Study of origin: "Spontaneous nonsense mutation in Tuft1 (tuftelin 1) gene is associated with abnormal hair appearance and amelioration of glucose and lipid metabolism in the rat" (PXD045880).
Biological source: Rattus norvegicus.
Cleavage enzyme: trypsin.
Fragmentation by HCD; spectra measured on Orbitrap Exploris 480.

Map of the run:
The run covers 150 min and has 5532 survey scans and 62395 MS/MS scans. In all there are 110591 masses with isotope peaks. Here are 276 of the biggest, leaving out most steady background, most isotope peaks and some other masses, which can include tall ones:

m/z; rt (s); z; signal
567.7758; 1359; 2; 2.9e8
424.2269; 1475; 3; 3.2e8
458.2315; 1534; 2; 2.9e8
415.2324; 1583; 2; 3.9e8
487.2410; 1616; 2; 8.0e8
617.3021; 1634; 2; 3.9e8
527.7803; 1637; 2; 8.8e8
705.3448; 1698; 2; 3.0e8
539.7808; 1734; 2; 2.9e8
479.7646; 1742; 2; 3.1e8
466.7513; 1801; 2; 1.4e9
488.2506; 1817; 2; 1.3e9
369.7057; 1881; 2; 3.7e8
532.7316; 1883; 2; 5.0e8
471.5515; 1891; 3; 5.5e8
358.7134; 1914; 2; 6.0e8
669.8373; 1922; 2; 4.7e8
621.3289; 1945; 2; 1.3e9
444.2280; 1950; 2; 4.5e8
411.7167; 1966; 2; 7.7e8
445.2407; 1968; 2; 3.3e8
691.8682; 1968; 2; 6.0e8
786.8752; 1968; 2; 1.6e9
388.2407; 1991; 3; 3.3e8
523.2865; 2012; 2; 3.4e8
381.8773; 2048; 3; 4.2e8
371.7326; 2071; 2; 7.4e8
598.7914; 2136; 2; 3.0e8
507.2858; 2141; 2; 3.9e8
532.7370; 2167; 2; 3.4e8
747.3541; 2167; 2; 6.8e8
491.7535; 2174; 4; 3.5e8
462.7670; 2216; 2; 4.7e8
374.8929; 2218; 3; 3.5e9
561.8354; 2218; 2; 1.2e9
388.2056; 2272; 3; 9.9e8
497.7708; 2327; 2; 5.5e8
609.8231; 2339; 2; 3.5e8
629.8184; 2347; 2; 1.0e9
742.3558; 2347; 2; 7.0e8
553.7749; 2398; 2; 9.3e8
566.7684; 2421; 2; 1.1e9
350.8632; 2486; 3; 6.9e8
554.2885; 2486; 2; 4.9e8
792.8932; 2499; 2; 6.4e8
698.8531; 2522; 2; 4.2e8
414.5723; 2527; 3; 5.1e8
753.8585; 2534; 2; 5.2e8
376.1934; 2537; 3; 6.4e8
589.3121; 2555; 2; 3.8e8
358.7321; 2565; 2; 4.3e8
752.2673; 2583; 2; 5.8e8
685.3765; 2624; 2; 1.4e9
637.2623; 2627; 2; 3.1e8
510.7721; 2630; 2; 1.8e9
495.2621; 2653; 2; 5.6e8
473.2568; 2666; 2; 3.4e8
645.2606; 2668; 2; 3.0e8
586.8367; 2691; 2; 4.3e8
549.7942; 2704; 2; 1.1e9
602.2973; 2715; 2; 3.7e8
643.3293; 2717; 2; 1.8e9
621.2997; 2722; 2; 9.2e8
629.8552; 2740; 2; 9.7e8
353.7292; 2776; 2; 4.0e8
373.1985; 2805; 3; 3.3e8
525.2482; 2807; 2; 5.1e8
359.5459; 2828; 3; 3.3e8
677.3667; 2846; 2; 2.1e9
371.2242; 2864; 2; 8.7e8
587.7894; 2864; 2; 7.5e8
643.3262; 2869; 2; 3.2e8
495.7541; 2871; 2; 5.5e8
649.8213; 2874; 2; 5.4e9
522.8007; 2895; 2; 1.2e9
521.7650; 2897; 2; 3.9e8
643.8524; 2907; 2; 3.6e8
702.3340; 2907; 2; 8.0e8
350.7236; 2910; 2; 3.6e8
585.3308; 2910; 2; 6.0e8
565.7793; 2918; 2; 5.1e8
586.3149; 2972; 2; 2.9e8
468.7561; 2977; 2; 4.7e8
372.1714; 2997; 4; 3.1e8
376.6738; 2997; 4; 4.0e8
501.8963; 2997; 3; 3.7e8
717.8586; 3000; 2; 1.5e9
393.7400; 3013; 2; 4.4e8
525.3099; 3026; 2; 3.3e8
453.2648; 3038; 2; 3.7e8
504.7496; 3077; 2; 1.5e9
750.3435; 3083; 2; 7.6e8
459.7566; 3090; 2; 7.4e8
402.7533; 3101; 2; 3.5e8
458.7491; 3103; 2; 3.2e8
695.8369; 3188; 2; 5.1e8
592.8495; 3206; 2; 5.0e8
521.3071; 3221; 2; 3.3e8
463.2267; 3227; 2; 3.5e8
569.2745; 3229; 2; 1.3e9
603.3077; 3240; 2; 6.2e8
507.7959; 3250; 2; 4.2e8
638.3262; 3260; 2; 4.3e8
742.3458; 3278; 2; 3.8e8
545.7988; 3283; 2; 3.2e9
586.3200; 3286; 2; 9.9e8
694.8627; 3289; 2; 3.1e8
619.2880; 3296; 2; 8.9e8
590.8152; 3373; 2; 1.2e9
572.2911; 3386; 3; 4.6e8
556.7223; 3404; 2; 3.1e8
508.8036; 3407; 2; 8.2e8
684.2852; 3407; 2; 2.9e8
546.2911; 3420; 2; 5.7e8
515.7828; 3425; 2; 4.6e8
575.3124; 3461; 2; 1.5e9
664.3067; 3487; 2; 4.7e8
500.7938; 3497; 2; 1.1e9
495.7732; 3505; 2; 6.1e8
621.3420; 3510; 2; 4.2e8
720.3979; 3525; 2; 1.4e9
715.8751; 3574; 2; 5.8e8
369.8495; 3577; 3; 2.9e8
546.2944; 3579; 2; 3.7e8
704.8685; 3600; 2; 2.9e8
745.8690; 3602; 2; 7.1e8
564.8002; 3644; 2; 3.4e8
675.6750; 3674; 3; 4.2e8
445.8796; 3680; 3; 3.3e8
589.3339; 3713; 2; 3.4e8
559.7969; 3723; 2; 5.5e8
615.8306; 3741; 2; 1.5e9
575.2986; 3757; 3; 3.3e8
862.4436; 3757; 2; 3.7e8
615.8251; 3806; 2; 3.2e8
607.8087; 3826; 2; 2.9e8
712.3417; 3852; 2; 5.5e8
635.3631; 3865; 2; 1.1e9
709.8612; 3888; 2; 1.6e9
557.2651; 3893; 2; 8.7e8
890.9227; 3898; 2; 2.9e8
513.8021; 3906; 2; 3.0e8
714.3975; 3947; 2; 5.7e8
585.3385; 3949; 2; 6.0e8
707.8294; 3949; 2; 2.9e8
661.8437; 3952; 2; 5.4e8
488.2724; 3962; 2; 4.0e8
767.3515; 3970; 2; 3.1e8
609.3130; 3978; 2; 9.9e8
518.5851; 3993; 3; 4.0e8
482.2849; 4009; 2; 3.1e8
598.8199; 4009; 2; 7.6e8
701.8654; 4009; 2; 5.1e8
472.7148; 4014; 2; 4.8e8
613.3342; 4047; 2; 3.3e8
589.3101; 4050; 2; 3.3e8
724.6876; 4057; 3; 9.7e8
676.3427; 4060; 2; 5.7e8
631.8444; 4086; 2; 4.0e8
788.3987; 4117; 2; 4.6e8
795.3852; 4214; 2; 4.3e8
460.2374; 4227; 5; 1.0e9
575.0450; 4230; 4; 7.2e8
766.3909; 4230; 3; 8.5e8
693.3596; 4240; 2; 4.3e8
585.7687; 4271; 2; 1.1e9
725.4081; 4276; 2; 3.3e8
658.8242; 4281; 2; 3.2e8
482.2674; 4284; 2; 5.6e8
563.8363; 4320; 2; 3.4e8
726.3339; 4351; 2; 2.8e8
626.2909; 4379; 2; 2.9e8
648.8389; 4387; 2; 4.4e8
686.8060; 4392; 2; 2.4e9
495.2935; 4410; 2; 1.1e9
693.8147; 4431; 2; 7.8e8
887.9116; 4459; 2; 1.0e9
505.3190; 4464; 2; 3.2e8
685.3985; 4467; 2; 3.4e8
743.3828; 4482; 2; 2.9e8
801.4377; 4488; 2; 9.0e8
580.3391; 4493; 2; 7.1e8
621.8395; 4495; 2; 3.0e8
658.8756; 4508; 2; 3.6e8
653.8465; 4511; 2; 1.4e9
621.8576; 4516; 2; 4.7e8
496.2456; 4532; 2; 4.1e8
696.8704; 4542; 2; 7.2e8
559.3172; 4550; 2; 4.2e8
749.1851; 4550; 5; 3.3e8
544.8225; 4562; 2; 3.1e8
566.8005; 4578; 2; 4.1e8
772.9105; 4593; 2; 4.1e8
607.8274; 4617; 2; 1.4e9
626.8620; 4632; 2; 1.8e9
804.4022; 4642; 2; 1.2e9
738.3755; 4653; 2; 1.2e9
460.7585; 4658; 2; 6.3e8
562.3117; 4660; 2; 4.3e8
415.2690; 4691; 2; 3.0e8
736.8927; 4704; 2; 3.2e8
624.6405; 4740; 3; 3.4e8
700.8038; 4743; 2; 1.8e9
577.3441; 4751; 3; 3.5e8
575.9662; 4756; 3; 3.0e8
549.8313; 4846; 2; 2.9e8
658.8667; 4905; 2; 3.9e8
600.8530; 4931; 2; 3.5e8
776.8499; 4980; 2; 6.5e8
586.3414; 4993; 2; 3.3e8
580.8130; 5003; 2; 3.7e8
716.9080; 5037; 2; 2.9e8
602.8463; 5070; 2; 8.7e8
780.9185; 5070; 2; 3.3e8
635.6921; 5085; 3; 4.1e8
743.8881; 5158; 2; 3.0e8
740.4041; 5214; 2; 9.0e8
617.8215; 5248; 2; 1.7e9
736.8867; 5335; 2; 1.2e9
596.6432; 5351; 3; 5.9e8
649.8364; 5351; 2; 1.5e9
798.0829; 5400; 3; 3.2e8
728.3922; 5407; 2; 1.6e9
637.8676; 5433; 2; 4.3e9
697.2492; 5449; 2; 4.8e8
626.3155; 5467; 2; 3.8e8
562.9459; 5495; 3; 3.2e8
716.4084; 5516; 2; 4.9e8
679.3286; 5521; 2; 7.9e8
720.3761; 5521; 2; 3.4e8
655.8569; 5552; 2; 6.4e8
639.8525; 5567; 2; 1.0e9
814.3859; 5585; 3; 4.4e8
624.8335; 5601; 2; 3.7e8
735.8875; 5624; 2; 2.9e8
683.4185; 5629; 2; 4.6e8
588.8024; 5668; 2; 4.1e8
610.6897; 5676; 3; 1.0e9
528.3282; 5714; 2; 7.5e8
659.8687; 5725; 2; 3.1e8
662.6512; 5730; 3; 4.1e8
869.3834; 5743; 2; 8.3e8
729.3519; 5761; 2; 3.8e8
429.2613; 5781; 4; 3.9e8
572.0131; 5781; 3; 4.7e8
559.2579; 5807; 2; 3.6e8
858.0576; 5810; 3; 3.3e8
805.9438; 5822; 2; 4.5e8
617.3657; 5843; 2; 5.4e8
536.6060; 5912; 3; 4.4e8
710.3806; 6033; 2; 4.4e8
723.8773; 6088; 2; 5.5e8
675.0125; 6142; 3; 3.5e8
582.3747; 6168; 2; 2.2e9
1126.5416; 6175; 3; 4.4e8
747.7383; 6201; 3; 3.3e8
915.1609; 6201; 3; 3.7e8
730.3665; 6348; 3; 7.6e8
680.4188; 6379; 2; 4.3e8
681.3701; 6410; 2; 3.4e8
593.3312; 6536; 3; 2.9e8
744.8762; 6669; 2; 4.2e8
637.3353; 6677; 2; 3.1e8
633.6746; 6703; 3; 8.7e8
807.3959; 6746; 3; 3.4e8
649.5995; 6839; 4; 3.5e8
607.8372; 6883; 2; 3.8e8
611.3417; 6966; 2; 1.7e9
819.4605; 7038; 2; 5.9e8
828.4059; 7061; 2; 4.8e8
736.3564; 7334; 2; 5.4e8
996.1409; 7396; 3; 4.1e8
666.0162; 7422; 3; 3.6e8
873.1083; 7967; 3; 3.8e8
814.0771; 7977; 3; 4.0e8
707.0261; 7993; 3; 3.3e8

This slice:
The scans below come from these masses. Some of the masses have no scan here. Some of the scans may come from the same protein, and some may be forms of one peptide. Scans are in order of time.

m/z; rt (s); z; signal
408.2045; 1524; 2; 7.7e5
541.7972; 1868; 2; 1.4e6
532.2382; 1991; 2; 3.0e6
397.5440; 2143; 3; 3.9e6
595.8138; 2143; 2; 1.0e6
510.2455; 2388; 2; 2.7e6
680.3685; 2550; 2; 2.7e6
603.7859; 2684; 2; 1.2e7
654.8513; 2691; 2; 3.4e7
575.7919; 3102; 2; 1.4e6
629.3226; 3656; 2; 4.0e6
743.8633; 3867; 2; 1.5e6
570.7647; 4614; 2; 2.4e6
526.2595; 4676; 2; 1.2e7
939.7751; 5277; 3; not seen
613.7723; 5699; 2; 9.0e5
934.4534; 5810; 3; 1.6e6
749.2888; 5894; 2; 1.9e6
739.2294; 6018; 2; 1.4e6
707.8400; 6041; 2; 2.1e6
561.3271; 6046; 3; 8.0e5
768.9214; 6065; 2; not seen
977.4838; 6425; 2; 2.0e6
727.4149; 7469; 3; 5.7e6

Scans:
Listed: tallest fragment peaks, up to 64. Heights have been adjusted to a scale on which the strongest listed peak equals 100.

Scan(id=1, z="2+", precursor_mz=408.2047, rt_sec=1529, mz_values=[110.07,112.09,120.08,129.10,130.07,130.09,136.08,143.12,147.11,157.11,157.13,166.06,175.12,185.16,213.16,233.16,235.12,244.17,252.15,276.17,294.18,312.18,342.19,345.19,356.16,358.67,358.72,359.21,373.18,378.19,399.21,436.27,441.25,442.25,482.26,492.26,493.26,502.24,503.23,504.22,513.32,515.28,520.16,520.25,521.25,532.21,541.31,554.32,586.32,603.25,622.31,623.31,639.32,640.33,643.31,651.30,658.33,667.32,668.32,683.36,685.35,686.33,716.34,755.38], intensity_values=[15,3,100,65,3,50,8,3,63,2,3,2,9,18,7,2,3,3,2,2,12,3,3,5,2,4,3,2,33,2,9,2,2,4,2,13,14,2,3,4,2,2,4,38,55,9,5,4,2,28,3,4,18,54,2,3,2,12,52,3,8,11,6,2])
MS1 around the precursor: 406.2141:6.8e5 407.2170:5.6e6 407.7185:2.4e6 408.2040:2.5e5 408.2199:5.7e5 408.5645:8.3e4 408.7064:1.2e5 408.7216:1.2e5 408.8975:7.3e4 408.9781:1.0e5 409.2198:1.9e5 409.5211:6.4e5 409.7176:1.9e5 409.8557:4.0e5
Assignment: VLAC[Methylthio]AHR - 90%
Peak annotations: 175.12 y1, 312.18 y2, 532.21 y4, 603.25 y5, 716.34 y6, 358.67 y6^2, 213.16 b2, 157.11 y1-18, 185.16 a2, 110.07 immonium H, 112.09 immonium R-17

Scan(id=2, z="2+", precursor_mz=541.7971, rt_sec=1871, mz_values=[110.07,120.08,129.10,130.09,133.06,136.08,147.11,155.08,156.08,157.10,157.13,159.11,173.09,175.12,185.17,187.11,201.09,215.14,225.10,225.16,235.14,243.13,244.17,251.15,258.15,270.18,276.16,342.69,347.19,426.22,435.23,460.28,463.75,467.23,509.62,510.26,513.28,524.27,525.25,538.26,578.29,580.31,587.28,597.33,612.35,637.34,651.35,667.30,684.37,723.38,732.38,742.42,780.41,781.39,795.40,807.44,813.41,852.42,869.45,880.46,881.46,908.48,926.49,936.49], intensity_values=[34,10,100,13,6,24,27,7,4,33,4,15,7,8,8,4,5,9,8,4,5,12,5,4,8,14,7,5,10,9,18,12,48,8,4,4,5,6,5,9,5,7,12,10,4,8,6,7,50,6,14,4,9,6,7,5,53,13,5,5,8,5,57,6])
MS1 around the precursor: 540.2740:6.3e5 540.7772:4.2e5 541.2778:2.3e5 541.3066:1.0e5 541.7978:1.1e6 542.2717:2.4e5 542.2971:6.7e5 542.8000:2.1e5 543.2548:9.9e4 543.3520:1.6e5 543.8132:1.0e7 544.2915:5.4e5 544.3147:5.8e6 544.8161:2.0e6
Assignment: GVLESHLAEK - 99%
Peak annotations: 147.11 y1, 276.16 y2, 347.19 y3, 460.28 y4, 597.33 y5, 684.37 y6, 342.69 y6^2, 813.41 y7, 926.49 y8, 463.75 y8^2, 513.28 y9^2, 157.10 b2, 270.18 b3, 807.44 b8, 936.49 b9, 130.09 y1-17, 258.15 y2-18, 580.31 y5-17, 795.40 y7-18, 908.48 y8-18, 129.10 a2, 173.09 internal AE-28, 201.09 internal AE, 215.14 internal LE-28, 225.10 internal SH, 243.13 internal LE, 251.15 internal HL, 467.23 internal LESH, 110.07 immonium H

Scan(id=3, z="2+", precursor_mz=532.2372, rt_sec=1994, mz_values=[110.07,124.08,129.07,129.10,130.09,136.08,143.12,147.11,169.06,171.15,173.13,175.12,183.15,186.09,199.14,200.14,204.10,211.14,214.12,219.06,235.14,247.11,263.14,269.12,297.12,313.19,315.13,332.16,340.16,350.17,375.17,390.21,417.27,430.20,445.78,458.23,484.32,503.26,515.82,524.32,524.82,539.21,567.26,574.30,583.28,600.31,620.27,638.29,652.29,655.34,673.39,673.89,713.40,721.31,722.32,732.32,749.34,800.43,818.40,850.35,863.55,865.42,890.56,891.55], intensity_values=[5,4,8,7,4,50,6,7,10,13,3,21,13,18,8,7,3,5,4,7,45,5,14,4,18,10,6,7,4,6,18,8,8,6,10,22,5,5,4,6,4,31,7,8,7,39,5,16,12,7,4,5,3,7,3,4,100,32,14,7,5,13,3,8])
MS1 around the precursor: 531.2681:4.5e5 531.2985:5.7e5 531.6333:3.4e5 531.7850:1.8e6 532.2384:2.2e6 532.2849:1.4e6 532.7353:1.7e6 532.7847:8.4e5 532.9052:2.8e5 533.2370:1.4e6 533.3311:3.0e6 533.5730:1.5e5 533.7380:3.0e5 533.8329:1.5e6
Assignment: EGQPIC[Methylthio]SQR - 99%
Peak annotations: 175.12 y1, 390.21 y3, 539.21 y4, 652.29 y5, 749.34 y6, 375.17 y6^2, 315.13 b3, 732.32 y6-17, 430.20 y7-18^2, 169.06 b2-18, 297.12 b3-18
Probably co-isolated: YVSLPNQNK [z=2] - 147.11 y1, 263.14 b2, 350.17 b3, 503.26 y4, 600.31 y5, 800.43 y7

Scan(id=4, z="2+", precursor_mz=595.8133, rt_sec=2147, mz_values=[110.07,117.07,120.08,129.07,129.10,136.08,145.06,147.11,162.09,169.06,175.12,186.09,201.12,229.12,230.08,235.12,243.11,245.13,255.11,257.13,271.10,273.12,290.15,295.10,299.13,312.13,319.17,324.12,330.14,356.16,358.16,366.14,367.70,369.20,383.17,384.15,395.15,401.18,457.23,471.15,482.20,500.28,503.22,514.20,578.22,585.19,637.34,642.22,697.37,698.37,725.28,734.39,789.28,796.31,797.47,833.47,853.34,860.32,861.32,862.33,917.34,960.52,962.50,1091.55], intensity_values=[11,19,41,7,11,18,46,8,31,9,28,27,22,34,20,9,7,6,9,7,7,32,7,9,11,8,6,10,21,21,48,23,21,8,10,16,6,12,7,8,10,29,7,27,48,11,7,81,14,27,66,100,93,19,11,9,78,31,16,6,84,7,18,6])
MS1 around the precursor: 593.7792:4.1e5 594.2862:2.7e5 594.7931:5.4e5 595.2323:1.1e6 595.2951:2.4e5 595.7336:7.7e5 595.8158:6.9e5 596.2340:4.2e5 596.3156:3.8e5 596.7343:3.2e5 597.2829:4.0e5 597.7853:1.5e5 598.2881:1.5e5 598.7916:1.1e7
Assignment: VEEVPHPLDR - 99%
Peak annotations: 175.12 y1, 290.15 y2, 500.28 y4, 637.34 y5, 319.17 y5^2, 734.39 y6, 367.70 y6^2, 833.47 y7, 962.50 y8, 1091.55 y9, 229.12 b2, 358.16 b3, 457.23 b4, 273.12 y2-17, 201.12 a2, 110.07 immonium H

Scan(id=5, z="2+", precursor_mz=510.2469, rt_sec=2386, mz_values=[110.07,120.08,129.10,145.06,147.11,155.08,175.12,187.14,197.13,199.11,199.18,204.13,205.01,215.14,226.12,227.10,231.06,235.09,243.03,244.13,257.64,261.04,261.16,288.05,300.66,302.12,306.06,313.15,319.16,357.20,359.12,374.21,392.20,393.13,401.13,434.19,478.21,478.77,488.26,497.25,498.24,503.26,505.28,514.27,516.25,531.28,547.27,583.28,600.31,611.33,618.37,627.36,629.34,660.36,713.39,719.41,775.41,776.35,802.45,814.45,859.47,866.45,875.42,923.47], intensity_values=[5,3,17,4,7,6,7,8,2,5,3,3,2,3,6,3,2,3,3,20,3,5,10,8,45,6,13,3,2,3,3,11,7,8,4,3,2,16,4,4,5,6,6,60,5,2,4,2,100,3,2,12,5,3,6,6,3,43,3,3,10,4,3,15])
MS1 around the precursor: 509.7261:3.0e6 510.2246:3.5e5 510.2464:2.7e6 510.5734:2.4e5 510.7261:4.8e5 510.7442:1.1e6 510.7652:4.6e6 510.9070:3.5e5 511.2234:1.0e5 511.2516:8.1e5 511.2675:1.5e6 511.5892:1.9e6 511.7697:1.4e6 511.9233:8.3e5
Assignment: SGVC[Methylthio]IPNQR - 90%
Peak annotations: 175.12 y1, 514.27 y4, 257.64 y4^2, 627.36 y5, 776.35 y6, 875.42 y7, 145.06 b2, 244.13 b3, 393.13 b4, 497.25 y4-17, 226.12 b3-18

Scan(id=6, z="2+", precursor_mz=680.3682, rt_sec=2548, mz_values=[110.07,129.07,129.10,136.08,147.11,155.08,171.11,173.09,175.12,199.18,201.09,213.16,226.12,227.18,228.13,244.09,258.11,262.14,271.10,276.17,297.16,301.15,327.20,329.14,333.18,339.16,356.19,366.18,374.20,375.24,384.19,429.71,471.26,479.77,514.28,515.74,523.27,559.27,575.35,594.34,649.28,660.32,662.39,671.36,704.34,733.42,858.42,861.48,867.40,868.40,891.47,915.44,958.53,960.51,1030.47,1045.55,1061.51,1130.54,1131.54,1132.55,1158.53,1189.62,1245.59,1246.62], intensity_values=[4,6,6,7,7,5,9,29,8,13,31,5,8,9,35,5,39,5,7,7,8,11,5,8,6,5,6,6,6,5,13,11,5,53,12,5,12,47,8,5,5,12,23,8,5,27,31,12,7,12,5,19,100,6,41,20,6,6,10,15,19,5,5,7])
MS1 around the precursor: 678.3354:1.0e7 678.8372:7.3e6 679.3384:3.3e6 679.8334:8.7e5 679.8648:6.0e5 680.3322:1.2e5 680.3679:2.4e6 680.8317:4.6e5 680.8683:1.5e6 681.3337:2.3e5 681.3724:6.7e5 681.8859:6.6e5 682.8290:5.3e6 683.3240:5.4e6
Assignment: LGGSSPQASSLVTR - 99%
Peak annotations: 175.12 y1, 276.17 y2, 375.24 y3, 575.35 y5, 662.39 y6, 733.42 y7, 861.48 y8, 958.53 y9, 479.77 y9^2, 1045.55 y10, 1189.62 y12, 1246.62 y13, 171.11 b2, 228.13 b3, 471.26 y9-17^2, 514.28 y10-18^2, 297.16 b4-18, 384.19 b5-18, 671.36 parent-18^2, 213.16 internal LV, 226.12 internal PQ, 329.14 internal GSSP

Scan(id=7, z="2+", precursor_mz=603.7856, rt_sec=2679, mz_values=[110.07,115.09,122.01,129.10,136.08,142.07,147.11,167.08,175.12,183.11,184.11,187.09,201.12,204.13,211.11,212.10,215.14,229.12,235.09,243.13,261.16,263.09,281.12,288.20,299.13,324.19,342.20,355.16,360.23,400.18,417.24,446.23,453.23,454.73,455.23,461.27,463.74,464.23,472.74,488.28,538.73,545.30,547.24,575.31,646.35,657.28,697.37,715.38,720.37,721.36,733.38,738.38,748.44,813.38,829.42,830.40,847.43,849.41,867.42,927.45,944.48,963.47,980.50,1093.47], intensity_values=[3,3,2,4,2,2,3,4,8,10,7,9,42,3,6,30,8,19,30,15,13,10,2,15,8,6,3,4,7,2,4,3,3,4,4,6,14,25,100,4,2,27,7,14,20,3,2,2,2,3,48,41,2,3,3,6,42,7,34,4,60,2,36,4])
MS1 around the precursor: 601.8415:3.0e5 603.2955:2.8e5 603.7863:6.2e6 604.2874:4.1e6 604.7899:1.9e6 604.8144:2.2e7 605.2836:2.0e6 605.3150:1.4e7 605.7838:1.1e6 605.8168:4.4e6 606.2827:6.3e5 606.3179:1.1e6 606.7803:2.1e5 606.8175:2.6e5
Assignment: LC[Methylthio]PNSTGAEIR - 99%
Peak annotations: 175.12 y1, 288.20 y2, 417.24 y3, 488.28 y4, 545.30 y5, 646.35 y6, 733.38 y7, 847.43 y8, 944.48 y9, 472.74 y9^2, 1093.47 y10, 547.24 y10^2, 263.09 b2, 715.38 y7-18, 829.42 y8-18, 830.40 y8-17, 927.45 y9-17, 463.74 y9-18^2, 464.23 y9-17^2, 538.73 y10-17^2, 235.09 a2, 184.11 internal PN-28, 212.10 internal PN, 215.14 internal EI-28, 243.13 internal EI, 281.12 internal PNS-18, 299.13 internal PNS, 400.18 internal PNST

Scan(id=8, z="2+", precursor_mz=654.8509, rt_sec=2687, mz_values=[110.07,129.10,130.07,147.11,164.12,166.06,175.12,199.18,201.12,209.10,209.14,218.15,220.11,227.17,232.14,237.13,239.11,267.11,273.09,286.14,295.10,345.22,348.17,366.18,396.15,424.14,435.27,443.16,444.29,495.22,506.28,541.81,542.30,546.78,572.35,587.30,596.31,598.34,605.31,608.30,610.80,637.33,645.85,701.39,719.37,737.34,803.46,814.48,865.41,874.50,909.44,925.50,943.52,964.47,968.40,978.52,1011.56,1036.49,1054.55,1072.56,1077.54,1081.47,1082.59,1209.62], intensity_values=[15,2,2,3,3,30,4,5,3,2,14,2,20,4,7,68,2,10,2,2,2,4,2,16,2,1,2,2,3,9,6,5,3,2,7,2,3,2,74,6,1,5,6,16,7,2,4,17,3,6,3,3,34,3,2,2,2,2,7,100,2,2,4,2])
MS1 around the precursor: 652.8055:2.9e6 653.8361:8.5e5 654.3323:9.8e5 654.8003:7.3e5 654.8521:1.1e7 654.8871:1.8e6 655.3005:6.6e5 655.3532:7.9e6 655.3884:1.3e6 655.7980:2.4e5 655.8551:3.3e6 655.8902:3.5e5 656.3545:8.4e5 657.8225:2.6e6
Assignment: VHEEIEQVIGR - 99%
Peak annotations: 175.12 y1, 232.14 y2, 345.22 y3, 444.29 y4, 572.35 y5, 701.39 y6, 814.48 y7, 943.52 y8, 1072.56 y9, 1209.62 y10, 605.31 y10^2, 237.13 b2, 366.18 b3, 495.22 b4, 608.30 b5, 737.34 b6, 865.41 b7, 964.47 b8, 1054.55 y9-18, 596.31 y10-18^2, 348.17 b3-18, 209.14 a2, 645.85 parent-18^2, 239.11 internal HE-28, 267.11 internal HE, 396.15 internal HEE, 110.07 immonium H

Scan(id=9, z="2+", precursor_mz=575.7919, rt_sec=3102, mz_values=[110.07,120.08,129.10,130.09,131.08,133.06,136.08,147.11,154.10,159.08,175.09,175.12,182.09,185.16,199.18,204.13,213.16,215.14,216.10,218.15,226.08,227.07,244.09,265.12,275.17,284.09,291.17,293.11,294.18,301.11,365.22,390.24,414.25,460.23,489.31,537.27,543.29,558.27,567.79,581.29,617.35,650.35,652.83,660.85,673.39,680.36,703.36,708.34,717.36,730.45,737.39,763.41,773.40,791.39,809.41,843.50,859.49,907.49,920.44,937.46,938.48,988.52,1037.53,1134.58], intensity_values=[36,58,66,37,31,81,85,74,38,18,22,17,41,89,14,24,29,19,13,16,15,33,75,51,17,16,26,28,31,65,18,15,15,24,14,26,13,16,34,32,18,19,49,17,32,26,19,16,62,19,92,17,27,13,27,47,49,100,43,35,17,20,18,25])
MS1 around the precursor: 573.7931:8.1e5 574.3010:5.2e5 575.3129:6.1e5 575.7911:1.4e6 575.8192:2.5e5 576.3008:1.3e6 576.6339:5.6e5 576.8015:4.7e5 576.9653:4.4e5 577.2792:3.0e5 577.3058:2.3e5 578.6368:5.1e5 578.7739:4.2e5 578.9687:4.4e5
Assignment: DQGLSIM[Oxidation]VSGK - 99%
Peak annotations: 147.11 y1, 204.13 y2, 291.17 y3, 390.24 y4, 537.27 y5, 650.35 y6, 737.39 y7, 907.49 y9, 244.09 b2, 301.11 b3, 129.10 y1-18, 130.09 y1-17, 673.39 y7-64, 843.50 y9-64, 226.08 b2-18, 227.07 b2-17, 284.09 b3-17, 216.10 a2

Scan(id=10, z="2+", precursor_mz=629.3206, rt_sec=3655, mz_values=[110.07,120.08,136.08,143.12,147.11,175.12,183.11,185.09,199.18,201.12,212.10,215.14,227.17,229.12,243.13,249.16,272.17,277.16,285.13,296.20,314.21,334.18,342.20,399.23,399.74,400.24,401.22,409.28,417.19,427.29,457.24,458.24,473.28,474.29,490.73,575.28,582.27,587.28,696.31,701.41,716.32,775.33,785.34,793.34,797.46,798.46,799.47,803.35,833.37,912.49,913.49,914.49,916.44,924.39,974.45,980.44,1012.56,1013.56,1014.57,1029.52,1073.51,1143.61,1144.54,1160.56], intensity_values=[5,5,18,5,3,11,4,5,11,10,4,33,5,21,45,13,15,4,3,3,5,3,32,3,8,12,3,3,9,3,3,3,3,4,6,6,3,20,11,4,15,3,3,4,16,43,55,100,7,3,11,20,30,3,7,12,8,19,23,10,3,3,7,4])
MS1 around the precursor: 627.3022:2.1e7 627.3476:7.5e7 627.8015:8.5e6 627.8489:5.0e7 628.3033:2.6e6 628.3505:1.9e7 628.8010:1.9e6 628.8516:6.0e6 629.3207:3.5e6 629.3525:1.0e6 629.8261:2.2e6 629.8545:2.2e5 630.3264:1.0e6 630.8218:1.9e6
Assignment: LDLISEGEEPR - 99%
Peak annotations: 175.12 y1, 272.17 y2, 401.22 y3, 587.28 y5, 716.32 y6, 803.35 y7, 916.44 y8, 1029.52 y9, 1144.54 y10, 229.12 b2, 342.20 b3, 285.13 y5-18^2, 785.34 y7-18, 201.12 a2, 314.21 a3

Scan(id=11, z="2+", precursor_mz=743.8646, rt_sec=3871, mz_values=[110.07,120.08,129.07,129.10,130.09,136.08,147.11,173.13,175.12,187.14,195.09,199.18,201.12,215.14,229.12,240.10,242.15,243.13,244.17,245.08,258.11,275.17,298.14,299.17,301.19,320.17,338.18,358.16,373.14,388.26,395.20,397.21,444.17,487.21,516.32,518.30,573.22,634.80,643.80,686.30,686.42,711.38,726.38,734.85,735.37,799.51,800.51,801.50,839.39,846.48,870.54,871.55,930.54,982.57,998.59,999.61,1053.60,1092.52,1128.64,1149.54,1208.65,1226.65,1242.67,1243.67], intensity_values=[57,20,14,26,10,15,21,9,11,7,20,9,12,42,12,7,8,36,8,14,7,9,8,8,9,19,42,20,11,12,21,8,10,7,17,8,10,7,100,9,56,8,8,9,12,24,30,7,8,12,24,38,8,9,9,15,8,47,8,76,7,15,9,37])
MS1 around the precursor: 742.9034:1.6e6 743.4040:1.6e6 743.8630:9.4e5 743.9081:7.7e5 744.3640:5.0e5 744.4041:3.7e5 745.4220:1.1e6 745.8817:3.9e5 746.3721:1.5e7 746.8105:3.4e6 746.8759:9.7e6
Assignment: SLHGPC[Methylthio]PVTTFGPK - 99%
Peak annotations: 147.11 y1, 244.17 y2, 301.19 y3, 846.48 y8, 1092.52 y10, 1149.54 y11, 643.80 y12^2, 201.12 b2, 338.18 b3, 395.20 b4, 129.10 y1-18, 130.09 y1-17, 634.80 y12-18^2, 320.17 b3-18, 173.13 a2, 195.09 internal HG, 110.07 immonium H, 120.08 immonium F
Probably co-isolated: IEDEQAIGIQLQK [z=2] - 243.13 b2, 275.17 y2, 358.16 b3, 388.26 y3, 516.32 y4, 686.30 b6, 686.42 y6, 799.51 y7, 870.54 y8, 998.59 y9, 1242.67 y11

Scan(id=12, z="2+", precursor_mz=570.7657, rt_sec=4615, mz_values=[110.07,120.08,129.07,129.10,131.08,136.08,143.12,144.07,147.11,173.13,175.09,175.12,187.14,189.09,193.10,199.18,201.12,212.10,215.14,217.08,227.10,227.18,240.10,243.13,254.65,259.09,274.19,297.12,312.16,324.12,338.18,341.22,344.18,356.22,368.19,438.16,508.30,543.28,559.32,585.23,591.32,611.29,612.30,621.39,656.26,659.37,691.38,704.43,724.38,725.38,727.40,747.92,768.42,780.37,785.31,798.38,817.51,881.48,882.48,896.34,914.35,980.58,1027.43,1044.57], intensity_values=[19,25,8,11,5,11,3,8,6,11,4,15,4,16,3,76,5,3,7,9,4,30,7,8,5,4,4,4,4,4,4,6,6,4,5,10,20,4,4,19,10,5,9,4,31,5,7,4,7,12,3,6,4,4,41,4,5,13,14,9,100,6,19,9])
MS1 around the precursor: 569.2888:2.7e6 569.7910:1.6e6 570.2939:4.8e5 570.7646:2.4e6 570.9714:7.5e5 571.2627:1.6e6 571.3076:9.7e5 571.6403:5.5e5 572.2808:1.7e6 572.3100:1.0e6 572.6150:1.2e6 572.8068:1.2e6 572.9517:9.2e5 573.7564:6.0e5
Assignment: LLEEAFNC[Methylthio]R - 99%
Peak annotations: 175.12 y1, 324.12 y2, 438.16 y3, 585.23 y4, 656.26 y5, 785.31 y6, 914.35 y7, 1027.43 y8, 227.18 b2, 356.22 b3, 896.34 y7-18, 199.18 a2, 215.14 internal LE-28, 243.13 internal LE, 259.09 internal EE, 120.08 immonium F

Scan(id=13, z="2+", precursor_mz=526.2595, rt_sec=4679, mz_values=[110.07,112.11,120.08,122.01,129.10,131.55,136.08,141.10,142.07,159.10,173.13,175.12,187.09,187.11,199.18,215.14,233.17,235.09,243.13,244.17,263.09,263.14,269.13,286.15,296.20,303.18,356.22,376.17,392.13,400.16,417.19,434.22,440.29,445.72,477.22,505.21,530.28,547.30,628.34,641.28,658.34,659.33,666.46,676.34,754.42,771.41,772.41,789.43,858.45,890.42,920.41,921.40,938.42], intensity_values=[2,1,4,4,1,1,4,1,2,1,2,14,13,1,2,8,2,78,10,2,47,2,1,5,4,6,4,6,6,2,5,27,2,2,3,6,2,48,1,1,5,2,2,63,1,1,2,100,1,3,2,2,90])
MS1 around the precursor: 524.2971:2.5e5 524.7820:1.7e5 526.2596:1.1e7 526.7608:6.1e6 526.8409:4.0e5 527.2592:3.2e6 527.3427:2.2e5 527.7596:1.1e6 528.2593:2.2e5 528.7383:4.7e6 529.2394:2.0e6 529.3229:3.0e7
Assignment: IC[Methylthio]LEIMQR - 99%
Peak annotations: 175.12 y1, 303.18 y2, 434.22 y3, 547.30 y4, 676.34 y5, 789.43 y6, 938.42 y7, 263.09 b2, 376.17 b3, 505.21 b4, 286.15 y2-17, 417.19 y3-17, 530.28 y4-17, 658.34 y5-18, 920.41 y7-18, 921.40 y7-17, 235.09 a2, 477.22 a4, 215.14 internal LE-28, 243.13 internal LE, 356.22 internal LEI, 392.13 internal C[Methylthio]LE

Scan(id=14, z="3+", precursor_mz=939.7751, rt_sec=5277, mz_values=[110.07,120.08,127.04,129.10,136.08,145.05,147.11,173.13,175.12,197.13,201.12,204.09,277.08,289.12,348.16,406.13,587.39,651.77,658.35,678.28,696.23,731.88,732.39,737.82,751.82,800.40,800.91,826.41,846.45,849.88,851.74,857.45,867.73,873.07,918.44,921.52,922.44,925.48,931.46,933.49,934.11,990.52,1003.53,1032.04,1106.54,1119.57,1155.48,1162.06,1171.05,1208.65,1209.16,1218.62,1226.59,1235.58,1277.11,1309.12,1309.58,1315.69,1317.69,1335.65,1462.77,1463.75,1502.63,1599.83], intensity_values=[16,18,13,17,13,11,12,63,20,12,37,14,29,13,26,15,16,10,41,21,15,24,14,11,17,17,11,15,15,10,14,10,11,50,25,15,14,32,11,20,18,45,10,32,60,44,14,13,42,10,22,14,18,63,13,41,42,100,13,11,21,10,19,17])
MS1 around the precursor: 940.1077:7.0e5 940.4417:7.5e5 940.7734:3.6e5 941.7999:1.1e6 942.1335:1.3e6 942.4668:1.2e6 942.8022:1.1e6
Assignment: SIM[Oxidation]EEC[Methylthio]GGVHIHFPVEGSGSDTVVIR - 99%
Peak annotations: 175.12 y1, 587.39 y5, 933.49 y9, 990.52 y10, 1119.57 y11, 1218.62 y12, 1315.69 y13, 658.35 y13^2, 1462.77 y14, 731.88 y14^2, 1599.83 y15, 800.40 y15^2, 925.48 y17^2, 1003.53 y19^2, 1032.04 y20^2, 1106.54 y21^2, 1171.05 y22^2, 1235.58 y23^2, 873.07 y24^3, 201.12 b2, 348.16 b3, 678.28 b12^2, 1502.63 b13, 751.82 b13^2, 849.88 b15^2, 1162.06 y22-18^2, 1226.59 y23-18^2, 173.13 a2, 918.44 parent-64^3, 197.13 internal PV, 277.08 internal M[Oxidation]E, 406.13 internal M[Oxidation]EE, 110.07 immonium H, 120.08 immonium F

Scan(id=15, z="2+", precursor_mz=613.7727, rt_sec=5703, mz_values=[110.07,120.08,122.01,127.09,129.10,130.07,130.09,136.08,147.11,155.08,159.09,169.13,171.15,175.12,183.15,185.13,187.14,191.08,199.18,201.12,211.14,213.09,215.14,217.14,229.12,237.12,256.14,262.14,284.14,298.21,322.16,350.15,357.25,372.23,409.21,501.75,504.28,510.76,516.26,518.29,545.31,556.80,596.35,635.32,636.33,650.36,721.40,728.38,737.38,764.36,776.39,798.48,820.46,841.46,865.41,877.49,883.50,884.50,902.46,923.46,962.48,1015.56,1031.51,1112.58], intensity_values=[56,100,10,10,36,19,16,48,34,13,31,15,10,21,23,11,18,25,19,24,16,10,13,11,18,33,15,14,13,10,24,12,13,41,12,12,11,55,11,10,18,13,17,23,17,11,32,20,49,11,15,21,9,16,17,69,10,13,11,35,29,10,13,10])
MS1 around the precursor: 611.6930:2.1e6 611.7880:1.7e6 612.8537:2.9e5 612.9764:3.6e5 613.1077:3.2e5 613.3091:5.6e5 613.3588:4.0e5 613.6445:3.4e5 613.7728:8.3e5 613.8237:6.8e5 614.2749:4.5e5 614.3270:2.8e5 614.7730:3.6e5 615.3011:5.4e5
Assignment: C[Methylthio]GPWTNLFDK - 99%
Peak annotations: 147.11 y1, 262.14 y2, 409.21 y3, 636.33 y5, 737.38 y6, 923.46 y7, 510.76 y8^2, 129.10 y1-18, 130.09 y1-17, 504.28 y4-18, 501.75 y8-18^2, 122.01 a1, 120.08 immonium F, 159.09 immonium W

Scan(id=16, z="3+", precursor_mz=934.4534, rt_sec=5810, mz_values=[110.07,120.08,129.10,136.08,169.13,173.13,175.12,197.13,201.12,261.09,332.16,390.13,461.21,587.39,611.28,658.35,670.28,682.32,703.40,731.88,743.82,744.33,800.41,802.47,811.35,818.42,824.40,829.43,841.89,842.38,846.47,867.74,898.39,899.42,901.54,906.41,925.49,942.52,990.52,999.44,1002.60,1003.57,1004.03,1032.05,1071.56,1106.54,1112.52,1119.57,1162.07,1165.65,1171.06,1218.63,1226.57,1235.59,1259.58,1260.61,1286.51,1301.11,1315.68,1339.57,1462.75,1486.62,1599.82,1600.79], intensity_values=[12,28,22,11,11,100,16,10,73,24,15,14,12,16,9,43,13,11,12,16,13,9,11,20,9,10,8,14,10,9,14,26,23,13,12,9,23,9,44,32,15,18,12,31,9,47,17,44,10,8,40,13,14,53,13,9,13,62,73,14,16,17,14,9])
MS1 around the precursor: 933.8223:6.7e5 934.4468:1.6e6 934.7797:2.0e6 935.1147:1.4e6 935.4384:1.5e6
Against scan 14, the neutral mass is about 15.97 Da lighter. Recurring here: that scan's y14^2, y15, y15^2, y17^2, y20^2, y21^2, y22^2 and y23^2. Moved by the same mass, divided by the ion's charge: that scan's b13^2 to 743.82, b15^2 to 841.89, y24^3 to 867.74.
Assignment: SIMEEC[Methylthio]GGVHIHFPVEGSGSDTVVIR - 90%
Peak annotations: 175.12 y1, 587.39 y5, 846.47 y8, 990.52 y10, 1119.57 y11, 1218.63 y12, 1315.68 y13, 658.35 y13^2, 1462.75 y14, 731.88 y14^2, 1599.82 y15, 800.41 y15^2, 925.49 y17^2, 1032.05 y20^2, 1106.54 y21^2, 1171.06 y22^2, 1235.59 y23^2, 1301.11 y24^2, 867.74 y24^3, 201.12 b2, 332.16 b3, 461.21 b4, 1339.57 b12, 670.28 b12^2, 1486.62 b13, 743.82 b13^2, 841.89 b15^2, 906.41 b16^2, 829.43 y8-17, 1162.07 y22-18^2, 1226.57 y23-18^2, 173.13 a2, 169.13 internal PV-28, 197.13 internal PV, 261.09 internal ME, 390.13 internal MEE, 110.07 immonium H, 120.08 immonium F

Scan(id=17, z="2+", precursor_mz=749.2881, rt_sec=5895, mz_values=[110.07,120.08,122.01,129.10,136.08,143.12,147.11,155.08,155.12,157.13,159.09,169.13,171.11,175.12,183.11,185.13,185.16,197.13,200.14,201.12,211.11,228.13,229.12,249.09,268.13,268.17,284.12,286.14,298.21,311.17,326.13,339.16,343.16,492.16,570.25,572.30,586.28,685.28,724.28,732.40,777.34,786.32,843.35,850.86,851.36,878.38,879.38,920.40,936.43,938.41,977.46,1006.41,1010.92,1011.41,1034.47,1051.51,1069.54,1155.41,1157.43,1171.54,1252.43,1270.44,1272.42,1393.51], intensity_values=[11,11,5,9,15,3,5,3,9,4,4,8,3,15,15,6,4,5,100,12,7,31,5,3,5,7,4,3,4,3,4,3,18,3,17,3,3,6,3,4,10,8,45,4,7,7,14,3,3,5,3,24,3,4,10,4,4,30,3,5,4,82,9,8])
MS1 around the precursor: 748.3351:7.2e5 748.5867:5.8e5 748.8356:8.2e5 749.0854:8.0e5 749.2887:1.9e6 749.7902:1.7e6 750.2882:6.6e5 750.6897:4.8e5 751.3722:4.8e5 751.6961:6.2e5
Assignment: NIDC[Methylthio]YGTDFC[Methylthio]VR - 99%
Peak annotations: 175.12 y1, 570.25 y4, 685.28 y5, 786.32 y6, 843.35 y7, 1006.41 y8, 1155.41 y9, 1270.44 y10, 228.13 b2, 343.16 b3, 492.16 b4, 1252.43 y10-18, 211.11 b2-17, 326.13 b3-17, 200.14 a2, 120.08 immonium F, 136.08 immonium Y

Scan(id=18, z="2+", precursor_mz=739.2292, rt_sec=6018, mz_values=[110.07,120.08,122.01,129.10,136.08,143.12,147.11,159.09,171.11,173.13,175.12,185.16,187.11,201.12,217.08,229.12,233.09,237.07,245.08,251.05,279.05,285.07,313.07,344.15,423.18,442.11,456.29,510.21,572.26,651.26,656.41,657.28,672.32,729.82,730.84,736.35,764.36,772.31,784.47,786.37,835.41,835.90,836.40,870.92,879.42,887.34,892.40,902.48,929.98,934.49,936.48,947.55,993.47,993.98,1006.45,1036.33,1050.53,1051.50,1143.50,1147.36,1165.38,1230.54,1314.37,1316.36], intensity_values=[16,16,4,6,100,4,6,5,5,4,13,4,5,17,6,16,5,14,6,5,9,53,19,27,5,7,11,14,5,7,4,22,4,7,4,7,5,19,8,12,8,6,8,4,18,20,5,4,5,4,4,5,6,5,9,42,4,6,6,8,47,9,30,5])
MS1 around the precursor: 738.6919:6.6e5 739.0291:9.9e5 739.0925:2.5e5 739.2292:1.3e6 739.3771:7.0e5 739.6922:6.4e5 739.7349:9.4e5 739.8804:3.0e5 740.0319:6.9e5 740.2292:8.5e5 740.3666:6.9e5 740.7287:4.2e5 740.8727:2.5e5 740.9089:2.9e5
Assignment: YC[Methylthio]EC[Methylthio]DDFSC[Methylthio]VR - 99%
Peak annotations: 175.12 y1, 423.18 y3, 510.21 y4, 657.28 y5, 772.31 y6, 887.34 y7, 1036.33 y8, 1165.38 y9, 1314.37 y10, 313.07 b2, 442.11 b3, 1147.36 y9-18, 285.07 a2, 251.05 internal C[Methylthio]E-28, 279.05 internal C[Methylthio]E, 120.08 immonium F, 136.08 immonium Y

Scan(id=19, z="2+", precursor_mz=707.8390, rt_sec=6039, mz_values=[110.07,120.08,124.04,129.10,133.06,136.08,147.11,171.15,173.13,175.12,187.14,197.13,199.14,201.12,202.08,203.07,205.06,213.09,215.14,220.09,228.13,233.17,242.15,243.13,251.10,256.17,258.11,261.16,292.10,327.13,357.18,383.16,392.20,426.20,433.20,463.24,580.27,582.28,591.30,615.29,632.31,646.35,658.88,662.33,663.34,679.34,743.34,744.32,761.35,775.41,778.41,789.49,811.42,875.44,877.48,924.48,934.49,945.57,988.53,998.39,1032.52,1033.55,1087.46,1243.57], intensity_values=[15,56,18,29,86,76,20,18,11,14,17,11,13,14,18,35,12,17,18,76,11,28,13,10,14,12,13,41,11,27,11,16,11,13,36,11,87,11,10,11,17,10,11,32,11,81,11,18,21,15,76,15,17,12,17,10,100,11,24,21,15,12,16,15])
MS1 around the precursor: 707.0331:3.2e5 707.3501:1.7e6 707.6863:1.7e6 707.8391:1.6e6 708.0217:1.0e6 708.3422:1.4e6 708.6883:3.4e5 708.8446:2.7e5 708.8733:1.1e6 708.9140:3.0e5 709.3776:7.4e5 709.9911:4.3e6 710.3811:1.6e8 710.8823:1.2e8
Assignment: LFMAQALQEYSN - 99%
Peak annotations: 133.06 y1, 220.09 y2, 383.16 y3, 261.16 b2, 392.20 b3, 463.24 b4, 591.30 b5, 662.33 b6, 775.41 b7, 1032.52 b9, 202.08 y2-18, 203.07 y2-17, 233.17 a2, 120.08 immonium F, 136.08 immonium Y
Probably co-isolated: GM[Oxidation]SLNLEPDNVGVVVFGNDK [z=3] - 147.11 y1, 205.06 b2, 292.10 b3, 433.20 y4, 580.27 y5, 632.31 b6, 679.34 y6, 761.35 b7, 778.41 y7, 877.48 y8, 934.49 y9

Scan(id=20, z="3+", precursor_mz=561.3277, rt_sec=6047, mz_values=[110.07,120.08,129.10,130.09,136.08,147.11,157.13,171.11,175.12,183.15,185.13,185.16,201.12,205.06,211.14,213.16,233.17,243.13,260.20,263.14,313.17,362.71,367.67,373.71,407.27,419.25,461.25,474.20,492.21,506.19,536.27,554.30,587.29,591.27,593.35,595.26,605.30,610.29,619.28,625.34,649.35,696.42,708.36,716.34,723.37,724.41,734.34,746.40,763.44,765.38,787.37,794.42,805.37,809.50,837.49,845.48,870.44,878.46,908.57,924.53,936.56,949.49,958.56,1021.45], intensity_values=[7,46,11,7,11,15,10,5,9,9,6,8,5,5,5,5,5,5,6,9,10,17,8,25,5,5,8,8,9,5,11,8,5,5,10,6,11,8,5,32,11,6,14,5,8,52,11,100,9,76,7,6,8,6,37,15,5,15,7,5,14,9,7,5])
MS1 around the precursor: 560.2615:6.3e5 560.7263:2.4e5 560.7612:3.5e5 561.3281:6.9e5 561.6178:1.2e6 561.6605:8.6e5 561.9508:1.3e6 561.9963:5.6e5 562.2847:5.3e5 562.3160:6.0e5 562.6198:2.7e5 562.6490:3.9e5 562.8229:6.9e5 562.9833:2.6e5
Assignment: SRPAAAAVLVPLC[Methylthio]LVR - 99%
Peak annotations: 175.12 y1, 536.27 y4, 649.35 y5, 746.40 y6, 373.71 y6^2, 845.48 y7, 958.56 y8, 554.30 b6, 625.34 b7, 313.17 b7^2, 724.41 b8, 362.71 b8^2, 837.49 b9, 419.25 b9^2, 936.56 b10, 696.42 a8, 809.50 a9, 908.57 a10, 171.11 internal AV, 183.15 internal PL-28, 185.16 internal VL-28, 211.14 internal PL, 213.16 internal VL

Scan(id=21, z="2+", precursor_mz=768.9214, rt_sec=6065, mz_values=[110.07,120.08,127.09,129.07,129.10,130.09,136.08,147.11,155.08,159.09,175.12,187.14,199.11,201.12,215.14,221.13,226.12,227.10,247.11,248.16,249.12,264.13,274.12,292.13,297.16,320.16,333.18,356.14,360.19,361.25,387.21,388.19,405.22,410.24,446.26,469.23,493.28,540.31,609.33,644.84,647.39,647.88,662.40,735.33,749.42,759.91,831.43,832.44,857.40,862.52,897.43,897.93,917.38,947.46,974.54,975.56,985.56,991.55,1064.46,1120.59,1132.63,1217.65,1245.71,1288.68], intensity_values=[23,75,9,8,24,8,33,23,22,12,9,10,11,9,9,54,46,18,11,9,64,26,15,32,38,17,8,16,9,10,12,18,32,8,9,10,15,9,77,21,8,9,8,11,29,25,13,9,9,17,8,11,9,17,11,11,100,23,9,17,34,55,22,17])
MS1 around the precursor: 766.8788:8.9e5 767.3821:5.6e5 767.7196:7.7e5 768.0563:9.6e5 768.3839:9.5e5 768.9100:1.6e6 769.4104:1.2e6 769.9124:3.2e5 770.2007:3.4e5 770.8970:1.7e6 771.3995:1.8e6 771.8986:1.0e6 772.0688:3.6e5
Assignment: QYLFPETLVIGEK - 99%
Peak annotations: 147.11 y1, 333.18 y3, 446.26 y4, 985.56 y9, 493.28 y9^2, 1132.63 y10, 1245.71 y11, 292.13 b2, 405.22 b3, 129.10 y1-18, 130.09 y1-17, 274.12 b2-18, 387.21 b3-18, 388.19 b3-17, 264.13 a2, 759.91 parent-18^2, 540.31 internal PETLV, 120.08 immonium F, 136.08 immonium Y
Probably co-isolated: TFAPEEISAMVLTK [z=2] - 248.16 y2, 249.12 b2, 320.16 b3, 361.25 y3, 662.40 y6, 749.42 y7, 862.52 y8, 991.55 y9, 1120.59 y10, 1217.65 y11, 1288.68 y12

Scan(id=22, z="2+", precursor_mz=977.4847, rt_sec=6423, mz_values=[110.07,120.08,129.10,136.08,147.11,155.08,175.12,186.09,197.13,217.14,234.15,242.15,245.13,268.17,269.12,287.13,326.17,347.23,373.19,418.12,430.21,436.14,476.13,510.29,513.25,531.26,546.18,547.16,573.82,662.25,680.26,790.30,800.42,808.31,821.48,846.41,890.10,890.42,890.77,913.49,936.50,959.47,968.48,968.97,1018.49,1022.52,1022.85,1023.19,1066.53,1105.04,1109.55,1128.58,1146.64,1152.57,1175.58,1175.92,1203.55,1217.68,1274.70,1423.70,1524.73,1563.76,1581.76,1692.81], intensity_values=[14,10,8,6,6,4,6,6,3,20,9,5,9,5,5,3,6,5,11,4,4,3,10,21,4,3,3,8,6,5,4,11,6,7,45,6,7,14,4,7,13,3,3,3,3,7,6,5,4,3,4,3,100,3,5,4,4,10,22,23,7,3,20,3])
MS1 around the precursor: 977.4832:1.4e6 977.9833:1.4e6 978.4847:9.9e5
Assignment: MLQGTC[Methylthio]GAPIDPTIYLSK - 99%
Peak annotations: 147.11 y1, 234.15 y2, 347.23 y3, 510.29 y4, 821.48 y7, 936.50 y8, 1146.64 y10, 573.82 y10^2, 1217.68 y11, 1274.70 y12, 1423.70 y13, 1524.73 y14, 1581.76 y15, 245.13 b2, 373.19 b3, 430.21 b4, 531.26 b5, 680.26 b6, 808.31 b8, 129.10 y1-18, 1563.76 y15-18, 1692.81 y16-17, 846.41 y16-18^2, 513.25 b5-18, 662.25 b6-18, 790.30 b8-18, 217.14 a2, 968.48 parent-18^2, 968.97 parent-17^2, 186.09 internal QG, 242.15 internal LQ, 269.12 internal QGT-18, 287.13 internal QGT, 326.17 internal PID, 436.14 internal QGTC[Methylthio], 136.08 immonium Y

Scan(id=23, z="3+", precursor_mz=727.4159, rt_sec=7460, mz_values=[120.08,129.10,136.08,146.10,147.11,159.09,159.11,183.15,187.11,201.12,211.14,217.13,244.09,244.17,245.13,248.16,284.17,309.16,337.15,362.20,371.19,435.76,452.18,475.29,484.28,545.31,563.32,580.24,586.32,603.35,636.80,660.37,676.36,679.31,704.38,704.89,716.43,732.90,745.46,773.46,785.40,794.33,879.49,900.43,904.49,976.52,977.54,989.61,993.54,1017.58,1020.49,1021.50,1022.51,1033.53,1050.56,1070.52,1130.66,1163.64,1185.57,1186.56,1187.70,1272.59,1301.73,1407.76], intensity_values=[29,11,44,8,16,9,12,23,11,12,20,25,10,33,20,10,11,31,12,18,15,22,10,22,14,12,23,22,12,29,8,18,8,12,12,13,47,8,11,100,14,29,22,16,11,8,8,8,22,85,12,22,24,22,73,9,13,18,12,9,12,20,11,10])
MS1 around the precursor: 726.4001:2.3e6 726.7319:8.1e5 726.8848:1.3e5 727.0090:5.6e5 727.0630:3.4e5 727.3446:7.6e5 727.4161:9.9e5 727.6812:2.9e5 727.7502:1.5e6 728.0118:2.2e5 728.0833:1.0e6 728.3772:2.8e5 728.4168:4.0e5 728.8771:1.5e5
Assignment: LPPGPTPLPFIGNYLQLNTK - 90%
Peak annotations: 147.11 y1, 248.16 y2, 362.20 y3, 475.29 y4, 603.35 y5, 716.43 y6, 879.49 y7, 993.54 y8, 1050.56 y9, 1163.64 y10, 1407.76 y12, 704.38 y12^2, 211.14 b2, 563.32 b6, 660.37 b7, 773.46 b8, 1017.58 b10, 1130.66 b11, 1301.73 b13, 129.10 y1-18, 586.32 y5-17, 976.52 y8-17, 1033.53 y9-17, 545.31 b6-18, 183.15 a2, 745.46 a8, 217.13 internal PF-28, 245.13 internal PF, 120.08 immonium F, 136.08 immonium Y, 704.89 y12^2 isotope

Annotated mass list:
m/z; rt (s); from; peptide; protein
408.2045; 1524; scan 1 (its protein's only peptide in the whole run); VLAC[Methylthio]AHR; Itga9 (rests on one peptide)
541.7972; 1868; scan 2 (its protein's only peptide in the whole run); GVLESHLAEK; Cant1 (rests on one peptide)
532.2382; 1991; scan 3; EGQPIC[Methylthio]SQR; Itgb3
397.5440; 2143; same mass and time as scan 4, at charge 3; VEEVPHPLDR; Parp3
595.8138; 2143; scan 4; VEEVPHPLDR; Parp3
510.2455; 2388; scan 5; SGVC[Methylthio]IPNQR; Cfi
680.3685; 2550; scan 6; LGGSSPQASSLVTR; Stap2
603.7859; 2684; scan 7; LC[Methylthio]PNSTGAEIR; Psmc2
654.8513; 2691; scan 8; VHEEIEQVIGR; Cyp2a1
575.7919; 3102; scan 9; DQGLSIM[Oxidation]VSGK; Hdlbp
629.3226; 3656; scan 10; LDLISEGEEPR; Slc29a1
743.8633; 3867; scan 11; SLHGPC[Methylthio]PVTTFGPK; Nadk
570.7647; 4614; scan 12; LLEEAFNC[Methylthio]R; Thop1
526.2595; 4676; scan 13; IC[Methylthio]LEIMQR; Hdlbp
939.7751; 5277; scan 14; SIM[Oxidation]EEC[Methylthio]GGVHIHFPVEGSGSDTVVIR; Hdlbp
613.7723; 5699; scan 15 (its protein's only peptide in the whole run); C[Methylthio]GPWTNLFDK; Ldah (rests on one peptide)
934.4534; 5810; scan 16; SIMEEC[Methylthio]GGVHIHFPVEGSGSDTVVIR; Hdlbp
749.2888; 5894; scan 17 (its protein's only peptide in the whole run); NIDC[Methylthio]YGTDFC[Methylthio]VR; Mboat7 (rests on one peptide)
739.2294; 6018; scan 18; YC[Methylthio]EC[Methylthio]DDFSC[Methylthio]VR; Itgb3
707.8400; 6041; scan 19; LFMAQALQEYSN; Eif3h
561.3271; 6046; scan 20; SRPAAAAVLVPLC[Methylthio]LVR; Nudt8
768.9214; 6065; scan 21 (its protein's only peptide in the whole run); QYLFPETLVIGEK; Mgat2 (rests on one peptide)
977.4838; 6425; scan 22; MLQGTC[Methylthio]GAPIDPTIYLSK; Cyp2a1
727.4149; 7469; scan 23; LPPGPTPLPFIGNYLQLNTK; Cyp2a1

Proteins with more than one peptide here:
- Scans 3 and 18: 2 peptides of Integrin beta-3 (Itgb3, Q8R2H2). These scans cover residues 515-523 and 545-555 of its 787 residues.
- Scans 8, 22 and 23: 3 peptides of Cytochrome P450 2A1 (Cyp2a1, P11711). These scans cover residues 32-51, 158-175 and 325-335 of its 492 residues.
- Scans 9, 13, 14 and 16: 3 peptides of Vigilin (Hdlbp, Q9Z1A6). These scans cover residues 103-110, 122-132 and 678-703 of its 1268 residues.